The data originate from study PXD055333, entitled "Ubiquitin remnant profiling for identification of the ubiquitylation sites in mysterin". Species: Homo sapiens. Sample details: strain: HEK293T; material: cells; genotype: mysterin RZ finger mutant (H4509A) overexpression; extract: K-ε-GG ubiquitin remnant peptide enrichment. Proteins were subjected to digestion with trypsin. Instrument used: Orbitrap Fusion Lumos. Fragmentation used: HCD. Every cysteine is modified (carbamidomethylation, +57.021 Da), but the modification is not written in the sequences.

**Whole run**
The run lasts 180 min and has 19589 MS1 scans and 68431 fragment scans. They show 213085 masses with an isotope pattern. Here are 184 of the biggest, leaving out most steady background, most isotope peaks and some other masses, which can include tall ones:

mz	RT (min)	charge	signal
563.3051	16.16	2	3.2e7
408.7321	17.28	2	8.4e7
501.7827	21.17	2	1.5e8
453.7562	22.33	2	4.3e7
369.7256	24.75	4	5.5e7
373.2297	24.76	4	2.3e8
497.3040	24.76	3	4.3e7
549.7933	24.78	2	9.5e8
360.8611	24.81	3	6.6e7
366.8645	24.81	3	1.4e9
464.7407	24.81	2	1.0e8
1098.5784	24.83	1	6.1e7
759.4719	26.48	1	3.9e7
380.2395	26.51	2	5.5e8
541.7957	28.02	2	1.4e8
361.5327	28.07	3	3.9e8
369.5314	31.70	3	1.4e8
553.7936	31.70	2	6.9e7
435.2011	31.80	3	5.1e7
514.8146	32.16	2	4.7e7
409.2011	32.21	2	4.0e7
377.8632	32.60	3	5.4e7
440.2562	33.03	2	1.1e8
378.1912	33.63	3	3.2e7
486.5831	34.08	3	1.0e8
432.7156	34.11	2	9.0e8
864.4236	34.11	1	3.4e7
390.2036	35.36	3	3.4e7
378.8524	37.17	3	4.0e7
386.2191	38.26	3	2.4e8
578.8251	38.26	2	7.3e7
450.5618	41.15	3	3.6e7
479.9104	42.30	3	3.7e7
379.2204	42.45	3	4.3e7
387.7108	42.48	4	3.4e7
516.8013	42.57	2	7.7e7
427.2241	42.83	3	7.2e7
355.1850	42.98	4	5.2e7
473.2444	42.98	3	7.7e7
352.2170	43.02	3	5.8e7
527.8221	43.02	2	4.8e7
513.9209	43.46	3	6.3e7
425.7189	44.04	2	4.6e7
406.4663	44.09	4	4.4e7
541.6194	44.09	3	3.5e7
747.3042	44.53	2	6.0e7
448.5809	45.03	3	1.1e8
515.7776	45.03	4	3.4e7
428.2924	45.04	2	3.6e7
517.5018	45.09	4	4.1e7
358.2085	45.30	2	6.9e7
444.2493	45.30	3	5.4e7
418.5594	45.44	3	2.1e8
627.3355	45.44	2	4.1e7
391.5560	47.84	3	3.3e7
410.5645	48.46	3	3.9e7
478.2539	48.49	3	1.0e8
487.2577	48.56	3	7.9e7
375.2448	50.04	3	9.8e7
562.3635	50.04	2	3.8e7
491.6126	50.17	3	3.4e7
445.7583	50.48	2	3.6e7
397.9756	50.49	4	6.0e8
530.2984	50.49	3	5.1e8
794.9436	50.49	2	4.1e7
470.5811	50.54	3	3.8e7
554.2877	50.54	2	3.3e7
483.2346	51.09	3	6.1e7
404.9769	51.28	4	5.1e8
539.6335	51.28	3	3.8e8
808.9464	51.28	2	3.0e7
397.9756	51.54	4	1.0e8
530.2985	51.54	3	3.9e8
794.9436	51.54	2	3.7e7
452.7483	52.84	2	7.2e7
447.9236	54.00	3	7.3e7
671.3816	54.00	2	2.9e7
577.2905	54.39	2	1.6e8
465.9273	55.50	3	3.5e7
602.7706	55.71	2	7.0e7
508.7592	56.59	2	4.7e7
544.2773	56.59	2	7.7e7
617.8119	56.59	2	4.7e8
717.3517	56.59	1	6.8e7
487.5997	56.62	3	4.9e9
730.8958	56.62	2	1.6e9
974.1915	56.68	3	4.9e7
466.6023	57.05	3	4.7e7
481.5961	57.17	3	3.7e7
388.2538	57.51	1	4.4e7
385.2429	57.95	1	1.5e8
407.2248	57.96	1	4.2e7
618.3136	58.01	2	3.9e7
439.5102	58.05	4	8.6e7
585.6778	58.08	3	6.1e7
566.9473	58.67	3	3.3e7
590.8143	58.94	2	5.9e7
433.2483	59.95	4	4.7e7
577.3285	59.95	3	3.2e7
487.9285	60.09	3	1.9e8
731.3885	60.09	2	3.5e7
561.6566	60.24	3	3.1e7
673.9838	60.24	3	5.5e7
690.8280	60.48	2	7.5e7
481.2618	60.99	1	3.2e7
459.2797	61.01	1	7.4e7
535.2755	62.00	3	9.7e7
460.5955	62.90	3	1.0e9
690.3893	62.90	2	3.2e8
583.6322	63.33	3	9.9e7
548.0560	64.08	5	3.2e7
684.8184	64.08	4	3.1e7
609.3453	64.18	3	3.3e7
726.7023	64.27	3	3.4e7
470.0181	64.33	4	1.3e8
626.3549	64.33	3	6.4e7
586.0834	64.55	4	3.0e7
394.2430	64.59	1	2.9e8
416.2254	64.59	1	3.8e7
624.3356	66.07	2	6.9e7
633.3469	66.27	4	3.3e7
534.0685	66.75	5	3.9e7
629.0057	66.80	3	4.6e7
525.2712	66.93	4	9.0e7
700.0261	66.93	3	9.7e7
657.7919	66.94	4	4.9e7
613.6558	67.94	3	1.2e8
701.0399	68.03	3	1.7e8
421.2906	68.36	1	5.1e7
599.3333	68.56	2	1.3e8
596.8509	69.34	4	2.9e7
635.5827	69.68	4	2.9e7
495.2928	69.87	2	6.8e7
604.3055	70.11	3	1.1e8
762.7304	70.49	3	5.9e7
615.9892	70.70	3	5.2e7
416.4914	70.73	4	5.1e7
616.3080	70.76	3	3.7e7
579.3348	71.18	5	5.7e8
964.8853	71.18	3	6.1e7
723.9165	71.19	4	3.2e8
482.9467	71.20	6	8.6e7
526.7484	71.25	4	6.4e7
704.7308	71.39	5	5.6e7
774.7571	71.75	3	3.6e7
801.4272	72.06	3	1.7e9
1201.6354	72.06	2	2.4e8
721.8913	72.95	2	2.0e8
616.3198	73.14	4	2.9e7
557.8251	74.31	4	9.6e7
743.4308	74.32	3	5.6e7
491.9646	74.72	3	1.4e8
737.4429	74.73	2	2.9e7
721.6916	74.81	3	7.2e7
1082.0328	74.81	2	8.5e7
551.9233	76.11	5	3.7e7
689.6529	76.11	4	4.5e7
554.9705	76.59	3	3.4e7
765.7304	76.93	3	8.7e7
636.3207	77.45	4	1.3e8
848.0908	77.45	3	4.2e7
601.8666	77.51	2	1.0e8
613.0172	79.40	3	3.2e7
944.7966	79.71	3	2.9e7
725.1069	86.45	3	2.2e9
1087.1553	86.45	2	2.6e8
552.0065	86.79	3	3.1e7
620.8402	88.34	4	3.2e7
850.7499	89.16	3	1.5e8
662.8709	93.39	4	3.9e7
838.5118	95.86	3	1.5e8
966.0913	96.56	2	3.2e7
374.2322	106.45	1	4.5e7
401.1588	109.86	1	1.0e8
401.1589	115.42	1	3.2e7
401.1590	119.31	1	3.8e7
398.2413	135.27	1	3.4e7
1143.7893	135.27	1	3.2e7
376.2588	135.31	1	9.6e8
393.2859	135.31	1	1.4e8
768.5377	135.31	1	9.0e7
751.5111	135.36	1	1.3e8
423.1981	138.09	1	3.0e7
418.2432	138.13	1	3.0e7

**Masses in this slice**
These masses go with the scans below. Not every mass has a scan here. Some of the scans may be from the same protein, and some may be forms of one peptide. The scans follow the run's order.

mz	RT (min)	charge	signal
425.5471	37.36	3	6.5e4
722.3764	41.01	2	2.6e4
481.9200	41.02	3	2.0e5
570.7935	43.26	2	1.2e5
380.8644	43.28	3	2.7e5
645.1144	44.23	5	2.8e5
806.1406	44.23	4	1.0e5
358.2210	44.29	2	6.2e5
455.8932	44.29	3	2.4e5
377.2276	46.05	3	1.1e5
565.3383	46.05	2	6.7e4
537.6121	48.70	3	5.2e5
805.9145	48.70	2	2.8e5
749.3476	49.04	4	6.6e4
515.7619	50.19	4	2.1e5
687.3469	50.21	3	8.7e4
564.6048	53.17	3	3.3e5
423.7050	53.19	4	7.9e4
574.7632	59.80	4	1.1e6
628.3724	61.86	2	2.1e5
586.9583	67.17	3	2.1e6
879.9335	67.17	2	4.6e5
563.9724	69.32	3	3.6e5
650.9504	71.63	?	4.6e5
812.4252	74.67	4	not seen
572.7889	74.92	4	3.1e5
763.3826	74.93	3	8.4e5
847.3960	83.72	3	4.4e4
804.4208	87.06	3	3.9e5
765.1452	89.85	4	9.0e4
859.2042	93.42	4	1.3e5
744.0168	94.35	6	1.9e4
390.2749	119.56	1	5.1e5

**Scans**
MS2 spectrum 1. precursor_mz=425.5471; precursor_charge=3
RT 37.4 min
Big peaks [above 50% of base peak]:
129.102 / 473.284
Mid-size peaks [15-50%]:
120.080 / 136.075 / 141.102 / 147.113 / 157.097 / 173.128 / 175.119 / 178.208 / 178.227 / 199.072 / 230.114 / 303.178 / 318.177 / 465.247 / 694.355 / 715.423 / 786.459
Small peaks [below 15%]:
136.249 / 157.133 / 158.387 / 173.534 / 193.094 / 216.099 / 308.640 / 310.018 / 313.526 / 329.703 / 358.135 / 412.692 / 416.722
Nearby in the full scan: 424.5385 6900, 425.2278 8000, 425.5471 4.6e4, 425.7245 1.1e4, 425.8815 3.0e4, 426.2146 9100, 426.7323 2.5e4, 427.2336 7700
Candidate peptides: {"NENMAK(gg)GLQR": "99%"}
Ions assigned: 175.119 is y1 | 216.099 is a2 | 303.178 is y2 | 358.135 is b3 | 473.284 is y4 | 715.423 is y5 | 786.459 is y6

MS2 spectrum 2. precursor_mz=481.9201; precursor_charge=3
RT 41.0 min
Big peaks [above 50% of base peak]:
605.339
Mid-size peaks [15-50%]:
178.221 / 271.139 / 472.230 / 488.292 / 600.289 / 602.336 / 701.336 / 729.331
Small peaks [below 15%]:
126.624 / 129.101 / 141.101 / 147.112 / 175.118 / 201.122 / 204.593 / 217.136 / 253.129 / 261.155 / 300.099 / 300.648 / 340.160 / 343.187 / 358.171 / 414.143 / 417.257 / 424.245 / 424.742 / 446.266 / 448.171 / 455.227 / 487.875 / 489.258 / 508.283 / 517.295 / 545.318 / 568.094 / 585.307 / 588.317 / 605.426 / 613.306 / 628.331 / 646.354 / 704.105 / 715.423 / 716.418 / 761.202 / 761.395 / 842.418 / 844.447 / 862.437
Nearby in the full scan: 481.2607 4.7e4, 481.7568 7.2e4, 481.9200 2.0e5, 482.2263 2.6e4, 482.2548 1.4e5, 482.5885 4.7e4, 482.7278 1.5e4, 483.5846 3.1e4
Candidate peptides: {"RWEQELNAK(gg)R": "99%"}
Ions assigned: 175.118 is y1 | 300.648 is b4++ | 343.187 is b2 | 417.257 is y2 | 472.230 is b3 | 488.292 is y3 | 585.307 is y4-NH3 | 600.289 is b4 | 602.336 is y4 | 701.336 is a5 | 715.423 is y5 | 729.331 is b5 | 842.418 is b6

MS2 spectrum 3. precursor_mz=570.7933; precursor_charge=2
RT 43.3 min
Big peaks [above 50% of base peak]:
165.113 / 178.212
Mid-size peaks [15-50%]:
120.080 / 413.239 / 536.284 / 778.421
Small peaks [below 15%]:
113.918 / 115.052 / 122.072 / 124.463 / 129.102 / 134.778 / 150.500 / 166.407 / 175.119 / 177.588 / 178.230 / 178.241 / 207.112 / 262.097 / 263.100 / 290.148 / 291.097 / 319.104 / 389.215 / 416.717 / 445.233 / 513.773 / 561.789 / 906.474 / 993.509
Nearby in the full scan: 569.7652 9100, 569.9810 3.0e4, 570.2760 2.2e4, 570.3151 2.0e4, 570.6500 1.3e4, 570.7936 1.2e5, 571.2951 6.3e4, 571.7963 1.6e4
Candidate peptides: {"FSQK(gg)FVDR": "99%"}
Ions assigned: 120.080 is F immonium | 175.119 is y1 | 207.112 is a2 | 290.148 is y2 | 389.215 is y3 | 445.233 is y6-NH3++ | 536.284 is y4 | 561.789 is precursor-H2O++ | 778.421 is y5 | 906.474 is y6 | 993.509 is y7

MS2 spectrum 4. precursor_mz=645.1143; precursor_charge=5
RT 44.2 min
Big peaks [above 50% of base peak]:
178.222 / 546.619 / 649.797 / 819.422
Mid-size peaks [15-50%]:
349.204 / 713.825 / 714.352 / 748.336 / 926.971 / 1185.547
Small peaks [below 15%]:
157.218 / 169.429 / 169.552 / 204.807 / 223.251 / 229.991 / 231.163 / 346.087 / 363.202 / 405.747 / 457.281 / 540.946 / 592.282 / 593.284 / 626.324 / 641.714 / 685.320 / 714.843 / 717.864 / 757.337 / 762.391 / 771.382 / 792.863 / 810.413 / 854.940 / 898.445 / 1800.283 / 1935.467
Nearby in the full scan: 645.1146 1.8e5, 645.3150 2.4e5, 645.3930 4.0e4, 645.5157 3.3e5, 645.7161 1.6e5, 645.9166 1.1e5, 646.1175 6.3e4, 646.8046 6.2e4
Candidate peptides: {"RKPEDVLDDDDAGSAPLK(gg)SSGQHQNDKGK": "85%", "anything else": "15%"}
Ions assigned: 346.087 is int DDD | 363.202 is b6++ | 546.619 is y14+++ | 592.282 is b10++ | 593.284 is y11++ | 626.324 is b5 | 641.714 is precursor-NH3^5 | 649.797 is b11++ | 685.320 is b12++ | 713.825 is b13++ | 714.352 is y12++ | 748.336 is b14-H2O++ | 757.337 is b14++ | 762.391 is y13-NH3++ | 792.863 is b15++ | 810.413 is y14-H2O++ | 819.422 is y14++ | 854.940 is y15++ | 898.445 is y16++ | 926.971 is y17++ | 1185.547 is y11

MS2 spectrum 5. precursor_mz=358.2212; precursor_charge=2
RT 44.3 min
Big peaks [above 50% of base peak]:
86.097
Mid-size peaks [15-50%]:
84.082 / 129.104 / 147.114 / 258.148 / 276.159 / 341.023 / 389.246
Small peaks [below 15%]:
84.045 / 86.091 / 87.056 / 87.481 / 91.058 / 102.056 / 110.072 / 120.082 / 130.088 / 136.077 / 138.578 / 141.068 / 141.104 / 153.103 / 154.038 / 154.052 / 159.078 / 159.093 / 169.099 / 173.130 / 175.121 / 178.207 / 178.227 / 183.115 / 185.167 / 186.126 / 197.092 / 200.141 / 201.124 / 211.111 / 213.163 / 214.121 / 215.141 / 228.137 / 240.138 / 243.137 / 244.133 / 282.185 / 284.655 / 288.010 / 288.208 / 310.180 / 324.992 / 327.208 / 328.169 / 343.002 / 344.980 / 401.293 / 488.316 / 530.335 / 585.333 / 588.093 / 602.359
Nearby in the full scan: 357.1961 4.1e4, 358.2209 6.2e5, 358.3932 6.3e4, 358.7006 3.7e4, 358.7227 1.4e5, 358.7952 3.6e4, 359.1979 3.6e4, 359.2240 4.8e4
Candidate peptides: unknown

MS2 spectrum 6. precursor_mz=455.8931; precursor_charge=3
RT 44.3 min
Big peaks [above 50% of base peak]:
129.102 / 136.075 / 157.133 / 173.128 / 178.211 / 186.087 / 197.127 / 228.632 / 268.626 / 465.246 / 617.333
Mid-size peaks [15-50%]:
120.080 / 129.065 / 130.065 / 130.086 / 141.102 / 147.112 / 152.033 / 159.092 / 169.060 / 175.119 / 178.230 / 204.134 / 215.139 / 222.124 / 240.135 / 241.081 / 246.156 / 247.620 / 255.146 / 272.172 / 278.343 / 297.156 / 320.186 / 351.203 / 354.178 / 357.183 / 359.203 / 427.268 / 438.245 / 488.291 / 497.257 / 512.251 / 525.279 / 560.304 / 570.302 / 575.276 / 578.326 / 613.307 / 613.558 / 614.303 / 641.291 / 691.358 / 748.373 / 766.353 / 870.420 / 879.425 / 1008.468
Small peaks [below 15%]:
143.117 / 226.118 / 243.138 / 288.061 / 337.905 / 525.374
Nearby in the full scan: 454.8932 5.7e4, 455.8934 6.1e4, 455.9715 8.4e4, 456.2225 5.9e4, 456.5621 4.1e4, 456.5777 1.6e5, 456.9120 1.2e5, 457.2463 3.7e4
Candidate peptides: {"EK(gg)TGEEINFGK": "99%"}
Ions assigned: 120.080 is F immonium | 129.102 is y1-H2O | 130.086 is y1-NH3 | 147.112 is y1 | 204.134 is y2 | 351.203 is y3 | 354.178 is b2-H2O | 465.246 is y4 | 512.251 is b4-H2O | 578.326 is y5 | 641.291 is b5-H2O

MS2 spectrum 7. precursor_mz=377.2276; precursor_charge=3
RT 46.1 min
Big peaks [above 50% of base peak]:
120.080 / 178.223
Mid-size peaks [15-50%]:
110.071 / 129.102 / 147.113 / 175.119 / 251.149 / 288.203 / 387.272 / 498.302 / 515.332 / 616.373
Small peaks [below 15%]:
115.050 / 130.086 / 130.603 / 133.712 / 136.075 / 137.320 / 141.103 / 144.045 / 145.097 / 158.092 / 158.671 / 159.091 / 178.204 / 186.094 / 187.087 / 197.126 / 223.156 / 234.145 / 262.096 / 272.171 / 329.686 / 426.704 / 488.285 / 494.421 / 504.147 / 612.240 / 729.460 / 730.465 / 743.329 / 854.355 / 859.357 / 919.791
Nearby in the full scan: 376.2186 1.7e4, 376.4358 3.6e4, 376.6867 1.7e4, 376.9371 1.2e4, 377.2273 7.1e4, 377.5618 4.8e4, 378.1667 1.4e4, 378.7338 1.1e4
Candidate peptides: {"ASK(gg)LTQVLR": "99%"}
Ions assigned: 158.092 is y1-NH3 | 175.119 is y1 | 288.203 is y2 | 387.272 is y3 | 498.302 is y4-NH3 | 515.332 is y4 | 616.373 is y5 | 729.460 is y6

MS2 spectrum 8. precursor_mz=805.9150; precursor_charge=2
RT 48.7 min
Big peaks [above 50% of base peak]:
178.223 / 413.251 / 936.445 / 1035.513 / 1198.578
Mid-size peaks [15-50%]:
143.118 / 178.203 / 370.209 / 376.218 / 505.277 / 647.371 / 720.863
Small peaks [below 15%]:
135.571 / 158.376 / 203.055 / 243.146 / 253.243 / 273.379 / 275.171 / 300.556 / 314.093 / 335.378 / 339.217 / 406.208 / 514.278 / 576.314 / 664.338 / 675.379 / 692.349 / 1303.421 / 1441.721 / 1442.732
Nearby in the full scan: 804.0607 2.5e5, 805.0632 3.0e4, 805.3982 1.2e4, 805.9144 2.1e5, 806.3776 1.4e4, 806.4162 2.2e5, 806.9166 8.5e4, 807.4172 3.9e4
Candidate peptides: {"AVK(gg)YVECSALTQK": "99%"}
Ions assigned: 143.118 is a2 | 275.171 is y2 | 376.218 is y3 | 406.208 is int K(gg)Y | 413.251 is b3 | 505.277 is int VK(gg)Y | 576.314 is b4 | 647.371 is y6 | 675.379 is b5 | 720.863 is y11++ | 936.445 is y8 | 1035.513 is y9 | 1198.578 is y10

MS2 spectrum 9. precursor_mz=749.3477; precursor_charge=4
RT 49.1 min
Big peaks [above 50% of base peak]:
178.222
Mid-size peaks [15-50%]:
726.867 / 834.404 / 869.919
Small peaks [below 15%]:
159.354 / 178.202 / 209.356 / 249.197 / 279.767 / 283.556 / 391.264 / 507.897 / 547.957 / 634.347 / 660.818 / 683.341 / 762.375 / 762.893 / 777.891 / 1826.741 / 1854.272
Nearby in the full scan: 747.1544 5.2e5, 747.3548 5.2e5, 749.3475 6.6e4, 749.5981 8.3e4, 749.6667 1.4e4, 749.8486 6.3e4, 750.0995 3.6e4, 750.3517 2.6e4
Candidate peptides: {"K(gg)PEDVLDDDDAGSAPLK(gg)SSGQHQNDK": "30%", "K(gg)PEDVLDDDDAGSAPLKSSGQHQNDK(gg)": "5%", "anything else": "65%"}
Too few site-determining ions to place the modification firmly.
Ions assigned (top candidate): 683.341 is b5 | 726.867 is y12++ | 762.375 is y13++ | 834.404 is y15++ | 869.919 is y16++

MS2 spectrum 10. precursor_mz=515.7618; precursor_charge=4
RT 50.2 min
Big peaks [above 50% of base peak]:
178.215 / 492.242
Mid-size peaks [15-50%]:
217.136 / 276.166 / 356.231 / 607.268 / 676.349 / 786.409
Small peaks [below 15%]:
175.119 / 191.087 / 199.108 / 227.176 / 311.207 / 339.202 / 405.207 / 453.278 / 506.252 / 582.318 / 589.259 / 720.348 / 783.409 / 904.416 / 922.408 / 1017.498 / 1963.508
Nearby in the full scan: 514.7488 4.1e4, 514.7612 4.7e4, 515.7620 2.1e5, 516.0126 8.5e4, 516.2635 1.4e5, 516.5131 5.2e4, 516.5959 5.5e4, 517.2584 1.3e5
Candidate peptides: {"KINPENSK(gg)LSDLDSETR": "98%"}
Ions assigned: 175.119 is y1 | 276.166 is y2 | 339.202 is b3-NH3 | 356.231 is b3 | 405.207 is y3 | 453.278 is b4 | 492.242 is y4 | 582.318 is b5 | 589.259 is y5-H2O | 607.268 is y5 | 720.348 is y6 | 783.409 is b7 | 904.416 is y8-H2O | 922.408 is y8 | 1017.498 is y9-H2O

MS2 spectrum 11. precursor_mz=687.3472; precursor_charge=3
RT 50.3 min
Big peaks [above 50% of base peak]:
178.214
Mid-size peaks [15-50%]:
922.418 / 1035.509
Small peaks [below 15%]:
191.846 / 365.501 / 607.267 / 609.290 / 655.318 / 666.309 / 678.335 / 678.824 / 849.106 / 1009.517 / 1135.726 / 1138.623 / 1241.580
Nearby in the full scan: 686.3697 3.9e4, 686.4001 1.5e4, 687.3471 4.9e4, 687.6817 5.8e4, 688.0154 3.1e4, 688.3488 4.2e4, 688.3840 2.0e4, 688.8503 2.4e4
Candidate peptides: {"KINPENSK(gg)LSDLDSETR": "40%", "K(gg)INPENSKLSDLDSETR": "20%", "anything else": "40%"}
Too few site-determining ions to place the modification firmly.
Ions assigned (top candidate): 607.267 is y5 | 922.418 is y8 | 1035.509 is y9 | 1138.623 is b9

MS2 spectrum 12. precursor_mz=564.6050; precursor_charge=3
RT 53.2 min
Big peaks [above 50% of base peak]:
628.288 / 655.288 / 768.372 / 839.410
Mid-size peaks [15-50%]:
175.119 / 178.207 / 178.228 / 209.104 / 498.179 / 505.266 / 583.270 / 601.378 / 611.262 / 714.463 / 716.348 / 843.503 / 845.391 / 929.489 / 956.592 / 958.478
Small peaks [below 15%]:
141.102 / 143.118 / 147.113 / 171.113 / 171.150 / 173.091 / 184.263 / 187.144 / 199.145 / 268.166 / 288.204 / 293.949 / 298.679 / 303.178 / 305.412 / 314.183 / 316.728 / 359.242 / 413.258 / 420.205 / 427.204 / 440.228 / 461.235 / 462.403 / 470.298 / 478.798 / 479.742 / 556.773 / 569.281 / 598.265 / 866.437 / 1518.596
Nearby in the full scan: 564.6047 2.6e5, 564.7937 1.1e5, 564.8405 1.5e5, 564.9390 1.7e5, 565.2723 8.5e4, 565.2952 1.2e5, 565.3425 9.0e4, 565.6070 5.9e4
Candidate peptides: {"HAECLK(gg)ALGYMER": "99%"}
Ions assigned: 175.119 is y1 | 209.104 is b2 | 420.205 is y7++ | 427.204 is b6++ | 498.179 is b4 | 583.270 is a5 | 598.265 is y4 | 611.262 is b5 | 655.288 is y5 | 768.372 is y6 | 839.410 is y7

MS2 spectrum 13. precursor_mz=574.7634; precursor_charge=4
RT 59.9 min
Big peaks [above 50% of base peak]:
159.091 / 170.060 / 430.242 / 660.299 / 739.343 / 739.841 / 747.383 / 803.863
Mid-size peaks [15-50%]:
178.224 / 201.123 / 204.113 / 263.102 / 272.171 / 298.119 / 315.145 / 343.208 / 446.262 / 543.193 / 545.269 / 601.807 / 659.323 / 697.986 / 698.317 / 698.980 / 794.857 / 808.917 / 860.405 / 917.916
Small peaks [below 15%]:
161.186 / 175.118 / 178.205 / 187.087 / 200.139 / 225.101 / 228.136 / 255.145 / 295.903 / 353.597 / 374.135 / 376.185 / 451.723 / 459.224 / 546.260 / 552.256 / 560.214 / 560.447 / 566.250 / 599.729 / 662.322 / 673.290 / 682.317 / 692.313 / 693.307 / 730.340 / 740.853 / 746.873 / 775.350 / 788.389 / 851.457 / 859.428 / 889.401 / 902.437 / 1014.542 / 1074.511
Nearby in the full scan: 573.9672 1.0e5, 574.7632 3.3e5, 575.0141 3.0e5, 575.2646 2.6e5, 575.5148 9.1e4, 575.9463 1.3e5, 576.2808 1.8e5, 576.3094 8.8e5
Candidate peptides: {"WQFDIECDKTAK(gg)DDSAPR": "60%", "WQFDIECDK(gg)TAKDDSAPR": "35%"}
Too few site-determining ions to place the modification firmly.
Ions assigned (top candidate): 159.091 is W immonium | 175.118 is y1 | 255.145 is y2-NH3 | 263.102 is int FD | 272.171 is y2 | 298.119 is b2-NH3 | 315.145 is b2 | 343.208 is y3 | 376.185 is int FDI | 430.242 is y4 | 451.723 is y7++ | 545.269 is y5 | 546.260 is b12+++ | 560.214 is b4-NH3 | 601.807 is y10++ | 659.323 is y11++ | 660.299 is y6 | 673.290 is b5-NH3 | 730.340 is y12-H2O++ | 739.343 is y12++ | 739.841 is y12++ isotope | 794.857 is y13-H2O++ | 803.863 is y13++ | 860.405 is y14++ | 902.437 is y7 | 917.916 is y15++ | 1074.511 is y9

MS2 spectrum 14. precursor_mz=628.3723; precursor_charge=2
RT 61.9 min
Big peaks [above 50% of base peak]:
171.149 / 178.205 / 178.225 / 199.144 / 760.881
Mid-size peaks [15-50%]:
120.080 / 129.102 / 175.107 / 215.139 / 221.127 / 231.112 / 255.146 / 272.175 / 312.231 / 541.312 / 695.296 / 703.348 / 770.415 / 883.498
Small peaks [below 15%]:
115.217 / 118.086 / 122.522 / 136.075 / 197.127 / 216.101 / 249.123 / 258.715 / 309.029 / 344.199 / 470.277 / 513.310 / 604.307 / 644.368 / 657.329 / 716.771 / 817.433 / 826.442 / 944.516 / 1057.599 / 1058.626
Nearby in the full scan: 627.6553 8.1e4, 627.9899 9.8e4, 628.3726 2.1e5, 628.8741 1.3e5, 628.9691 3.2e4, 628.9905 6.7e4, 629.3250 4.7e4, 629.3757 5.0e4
Candidate peptides: {"VVLTQANK(gg)LGV": "99%"}
Ions assigned: 118.086 is y1 | 171.149 is a2 | 175.107 is y2 | 199.144 is b2 | 312.231 is b3 | 513.310 is y4-NH3 | 541.312 is b9++ | 644.368 is y5 | 826.442 is y7-NH3 | 944.516 is y8 | 1057.599 is y9

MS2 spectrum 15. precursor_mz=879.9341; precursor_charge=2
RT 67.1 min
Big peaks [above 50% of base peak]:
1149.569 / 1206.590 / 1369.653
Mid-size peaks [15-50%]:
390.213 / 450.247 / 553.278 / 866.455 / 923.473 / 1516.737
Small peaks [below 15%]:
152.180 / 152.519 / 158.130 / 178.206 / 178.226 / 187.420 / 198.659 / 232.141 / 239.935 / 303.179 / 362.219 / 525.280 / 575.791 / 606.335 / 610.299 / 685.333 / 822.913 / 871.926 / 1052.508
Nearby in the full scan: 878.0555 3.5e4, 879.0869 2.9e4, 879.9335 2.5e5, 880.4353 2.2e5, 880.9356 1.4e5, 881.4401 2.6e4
Candidate peptides: {"K(gg)FYGPEGPYGVFAGR": "99%"}
Ions assigned: 232.141 is y2 | 303.179 is y3 | 362.219 is a2 | 390.213 is b2 | 450.247 is y4 | 525.280 is a3 | 553.278 is b3 | 606.335 is y6 | 610.299 is b4 | 685.333 is y13++ | 866.455 is y8 | 923.473 is y9 | 1052.508 is y10 | 1149.569 is y11 | 1206.590 is y12 | 1369.653 is y13 | 1516.737 is y14

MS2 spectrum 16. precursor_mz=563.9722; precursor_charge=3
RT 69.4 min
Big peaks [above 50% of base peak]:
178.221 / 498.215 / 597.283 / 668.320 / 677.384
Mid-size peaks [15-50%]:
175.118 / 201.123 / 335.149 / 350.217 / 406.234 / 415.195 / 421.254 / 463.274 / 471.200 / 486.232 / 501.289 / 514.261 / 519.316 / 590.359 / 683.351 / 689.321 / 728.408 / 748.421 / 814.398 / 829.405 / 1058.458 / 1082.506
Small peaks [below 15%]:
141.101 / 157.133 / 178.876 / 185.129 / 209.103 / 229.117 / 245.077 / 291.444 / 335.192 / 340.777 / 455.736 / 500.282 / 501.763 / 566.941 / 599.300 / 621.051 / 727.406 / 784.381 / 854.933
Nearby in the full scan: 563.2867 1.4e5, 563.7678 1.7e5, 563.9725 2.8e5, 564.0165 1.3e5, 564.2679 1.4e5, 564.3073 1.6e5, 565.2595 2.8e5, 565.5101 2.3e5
Candidate peptides: {"SDLK(gg)AEALASAIASTK": "90%"}
Ions assigned: 335.192 is y3 | 406.234 is y4 | 519.316 is y5 | 590.359 is y6 | 677.384 is y7 | 748.421 is y8 | 829.405 is b7

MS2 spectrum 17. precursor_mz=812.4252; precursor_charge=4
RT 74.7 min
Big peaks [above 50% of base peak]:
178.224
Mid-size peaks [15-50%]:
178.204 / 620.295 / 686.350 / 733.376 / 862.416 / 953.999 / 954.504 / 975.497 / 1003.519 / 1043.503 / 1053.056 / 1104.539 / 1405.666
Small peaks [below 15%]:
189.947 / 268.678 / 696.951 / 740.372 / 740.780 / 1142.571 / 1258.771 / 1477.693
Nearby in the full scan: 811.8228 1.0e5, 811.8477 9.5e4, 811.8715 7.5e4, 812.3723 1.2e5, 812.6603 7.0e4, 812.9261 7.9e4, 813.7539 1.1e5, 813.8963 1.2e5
Candidate peptides: {"RIEESAIDEVVVTNTIPHEVQK(gg)LQCPK": "50%", "RIEESAIDEVVVTNTIPHEVQKLQCPK(gg)": "10%", "anything else": "40%"}
Too few site-determining ions to place the modification firmly.
Ions assigned (top candidate): 686.350 is b6 | 953.999 is y15++ | 954.504 is y15++ isotope | 1003.519 is y16++ | 1043.503 is b9 | 1053.056 is y17++ | 1142.571 is b10

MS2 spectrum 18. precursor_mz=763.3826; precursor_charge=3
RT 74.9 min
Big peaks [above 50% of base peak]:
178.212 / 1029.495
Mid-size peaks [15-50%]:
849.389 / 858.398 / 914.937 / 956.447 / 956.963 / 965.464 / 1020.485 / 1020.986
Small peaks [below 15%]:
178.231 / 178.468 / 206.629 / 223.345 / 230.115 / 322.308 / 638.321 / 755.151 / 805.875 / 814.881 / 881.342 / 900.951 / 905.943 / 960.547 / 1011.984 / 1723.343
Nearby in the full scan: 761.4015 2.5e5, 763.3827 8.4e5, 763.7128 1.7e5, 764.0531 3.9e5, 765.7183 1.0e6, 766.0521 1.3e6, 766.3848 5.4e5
Candidate peptides: {"TMDRFDDHK(gg)GPTISLTQIV": "90%"}
Ions assigned: 230.115 is int TQ | 805.875 is b13-H2O++ | 814.881 is b13++ | 849.389 is b14-H2O++ | 858.398 is b14++ | 881.342 is b7 | 905.943 is b15-H2O++ | 914.937 is b15++ | 965.464 is b16++ | 1020.485 is b17-H2O++ | 1020.986 is b17-NH3++ | 1029.495 is b17++

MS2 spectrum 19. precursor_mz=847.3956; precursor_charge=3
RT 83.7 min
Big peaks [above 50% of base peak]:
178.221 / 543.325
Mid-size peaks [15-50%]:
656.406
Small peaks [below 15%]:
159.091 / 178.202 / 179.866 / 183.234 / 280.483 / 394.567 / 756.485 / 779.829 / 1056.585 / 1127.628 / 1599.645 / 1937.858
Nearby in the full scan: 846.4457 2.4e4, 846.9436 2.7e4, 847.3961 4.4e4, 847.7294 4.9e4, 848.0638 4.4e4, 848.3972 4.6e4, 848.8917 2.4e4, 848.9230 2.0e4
Candidate peptides: {"SPMNTSWCSFNTADWVLPGK(gg)K": "85%", "SPMNTSWCSFNTADWVLPGKK(gg)": "5%"}
Too few site-determining ions to place the modification firmly.
Ions assigned (top candidate): 159.091 is W immonium | 543.325 is y4 | 656.406 is y5 | 1056.585 is y8 | 1127.628 is y9 | 1599.645 is b14

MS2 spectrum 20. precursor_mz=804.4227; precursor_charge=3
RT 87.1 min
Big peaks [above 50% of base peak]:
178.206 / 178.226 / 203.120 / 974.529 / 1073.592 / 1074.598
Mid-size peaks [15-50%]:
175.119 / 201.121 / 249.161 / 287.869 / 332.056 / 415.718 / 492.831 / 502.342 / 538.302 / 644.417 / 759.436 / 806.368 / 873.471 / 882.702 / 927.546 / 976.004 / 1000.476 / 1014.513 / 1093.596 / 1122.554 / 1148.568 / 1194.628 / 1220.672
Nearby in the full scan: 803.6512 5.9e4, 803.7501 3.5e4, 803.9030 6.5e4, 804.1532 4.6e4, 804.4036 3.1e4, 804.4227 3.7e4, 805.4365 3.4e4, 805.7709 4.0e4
Candidate peptides: unidentified

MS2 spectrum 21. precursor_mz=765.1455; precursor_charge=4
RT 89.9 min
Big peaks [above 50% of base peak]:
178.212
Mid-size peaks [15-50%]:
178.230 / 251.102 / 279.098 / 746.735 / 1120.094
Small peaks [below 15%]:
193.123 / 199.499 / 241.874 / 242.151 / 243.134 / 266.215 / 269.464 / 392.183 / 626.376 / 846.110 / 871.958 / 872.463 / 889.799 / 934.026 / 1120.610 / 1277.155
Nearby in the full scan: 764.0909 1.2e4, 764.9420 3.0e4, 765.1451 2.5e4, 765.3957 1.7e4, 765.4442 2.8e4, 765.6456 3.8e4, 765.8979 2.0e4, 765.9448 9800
Candidate peptides: {"DYILEGEPGK(gg)VSNLQYLHSYLTYIK": "55%", "anything else": "45%"}
Ions assigned: 251.102 is a2 | 279.098 is b2 | 392.183 is b3 | 746.735 is y18+++ | 871.958 is y14++ | 872.463 is y14++ isotope | 1120.610 is y9-NH3 | 1277.155 is y21++

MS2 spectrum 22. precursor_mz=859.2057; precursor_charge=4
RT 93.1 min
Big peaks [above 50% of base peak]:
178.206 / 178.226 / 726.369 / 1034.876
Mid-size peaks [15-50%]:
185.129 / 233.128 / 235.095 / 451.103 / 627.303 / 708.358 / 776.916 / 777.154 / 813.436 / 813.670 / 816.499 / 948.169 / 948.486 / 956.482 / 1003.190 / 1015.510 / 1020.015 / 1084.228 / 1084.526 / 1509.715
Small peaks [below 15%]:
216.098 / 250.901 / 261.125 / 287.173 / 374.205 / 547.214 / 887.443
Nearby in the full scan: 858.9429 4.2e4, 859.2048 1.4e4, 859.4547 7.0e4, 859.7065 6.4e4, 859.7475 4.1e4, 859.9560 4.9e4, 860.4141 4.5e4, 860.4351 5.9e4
Candidate peptides: none found

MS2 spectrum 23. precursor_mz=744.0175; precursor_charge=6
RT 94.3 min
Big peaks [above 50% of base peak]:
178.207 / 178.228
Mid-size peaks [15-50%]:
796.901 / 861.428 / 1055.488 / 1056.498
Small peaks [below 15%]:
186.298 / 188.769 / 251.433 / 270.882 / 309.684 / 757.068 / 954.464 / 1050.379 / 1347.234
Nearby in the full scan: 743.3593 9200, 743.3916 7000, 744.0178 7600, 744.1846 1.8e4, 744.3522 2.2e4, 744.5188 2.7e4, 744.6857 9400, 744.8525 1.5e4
Candidate peptides: {"EALKDEYDDLSDLTAAQQETLSDWESQFTFK(gg)YHHVGK": "40%", "EALKDEYDDLSDLTAAQQETLSDWESQFTFKYHHVGK(gg)": "20%", "anything else": "40%"}
Too few site-determining ions to place the modification firmly.
Ions assigned (top candidate): 796.901 is y12++ | 861.428 is y13++ | 954.464 is y14++ | 1055.488 is y16++

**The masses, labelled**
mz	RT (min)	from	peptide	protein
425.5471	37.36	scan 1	NENMAK(gg)GLQR	SRP68
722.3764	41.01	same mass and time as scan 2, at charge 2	RWEQELNAK(gg)R	SUV39H1
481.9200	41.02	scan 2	RWEQELNAK(gg)R	SUV39H1
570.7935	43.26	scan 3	FSQK(gg)FVDR	MRE11
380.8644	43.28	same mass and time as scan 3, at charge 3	FSQK(gg)FVDR	MRE11
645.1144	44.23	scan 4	RKPEDVLDDDDAGSAPLK(gg)SSGQHQNDKGK	BSG
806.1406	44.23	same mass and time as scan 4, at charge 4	RKPEDVLDDDDAGSAPLK(gg)SSGQHQNDKGK	BSG
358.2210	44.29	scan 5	not assigned	-
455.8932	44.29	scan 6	EK(gg)TGEEINFGK	MRE11
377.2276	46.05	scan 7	ASK(gg)LTQVLR	KIF2A
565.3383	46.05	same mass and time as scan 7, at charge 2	ASK(gg)LTQVLR	KIF2A
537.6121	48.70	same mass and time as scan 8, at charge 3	AVK(gg)YVECSALTQK	CDC42
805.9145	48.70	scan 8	AVK(gg)YVECSALTQK	CDC42
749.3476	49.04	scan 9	K(gg)PEDVLDDDDAGSAPLK(gg)SSGQHQNDK (only a guess)	BSG, if the peptide is right
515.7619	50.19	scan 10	KINPENSK(gg)LSDLDSETR	NUDC
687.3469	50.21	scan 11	KINPENSK(gg)LSDLDSETR (only a guess)	NUDC, if the peptide is right
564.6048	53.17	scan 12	HAECLK(gg)ALGYMER	GTF3C3
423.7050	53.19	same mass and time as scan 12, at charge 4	HAECLK(gg)ALGYMER	GTF3C3
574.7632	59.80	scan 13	WQFDIECDKTAK(gg)DDSAPR (site uncertain)	MAD2L1
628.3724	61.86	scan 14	VVLTQANK(gg)LGV	SEC31A
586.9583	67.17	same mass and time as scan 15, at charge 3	K(gg)FYGPEGPYGVFAGR	PGRMC1
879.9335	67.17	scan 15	K(gg)FYGPEGPYGVFAGR	PGRMC1
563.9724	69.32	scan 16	SDLK(gg)AEALASAIASTK	ARMC1
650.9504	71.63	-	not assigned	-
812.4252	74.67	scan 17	RIEESAIDEVVVTNTIPHEVQK(gg)LQCPK (uncertain)	PRPSAP2, if the peptide is right
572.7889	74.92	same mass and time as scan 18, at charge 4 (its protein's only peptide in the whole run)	TMDRFDDHK(gg)GPTISLTQIV	ATP6AP1 (rests on one peptide)
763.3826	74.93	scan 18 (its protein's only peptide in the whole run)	TMDRFDDHK(gg)GPTISLTQIV	ATP6AP1 (rests on one peptide)
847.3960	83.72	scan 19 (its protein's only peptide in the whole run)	SPMNTSWCSFNTADWVLPGK(gg)K (site uncertain)	NCOA4 (rests on one peptide)
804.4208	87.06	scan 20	not assigned	-
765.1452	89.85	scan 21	DYILEGEPGK(gg)VSNLQYLHSYLTYIK (uncertain)	SRP68, if the peptide is right
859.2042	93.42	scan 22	not assigned	-
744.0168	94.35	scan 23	EALKDEYDDLSDLTAAQQETLSDWESQFTFK(gg)YHHVGK (only a guess)	PGRMC1, if the peptide is right
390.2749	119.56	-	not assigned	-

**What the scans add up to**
- Scans 3 and 6: 2 peptides of Double-strand break repair protein MRE11 (MRE11, P49959). These scans cover residues 381-388 and 406-416 of its 708 residues.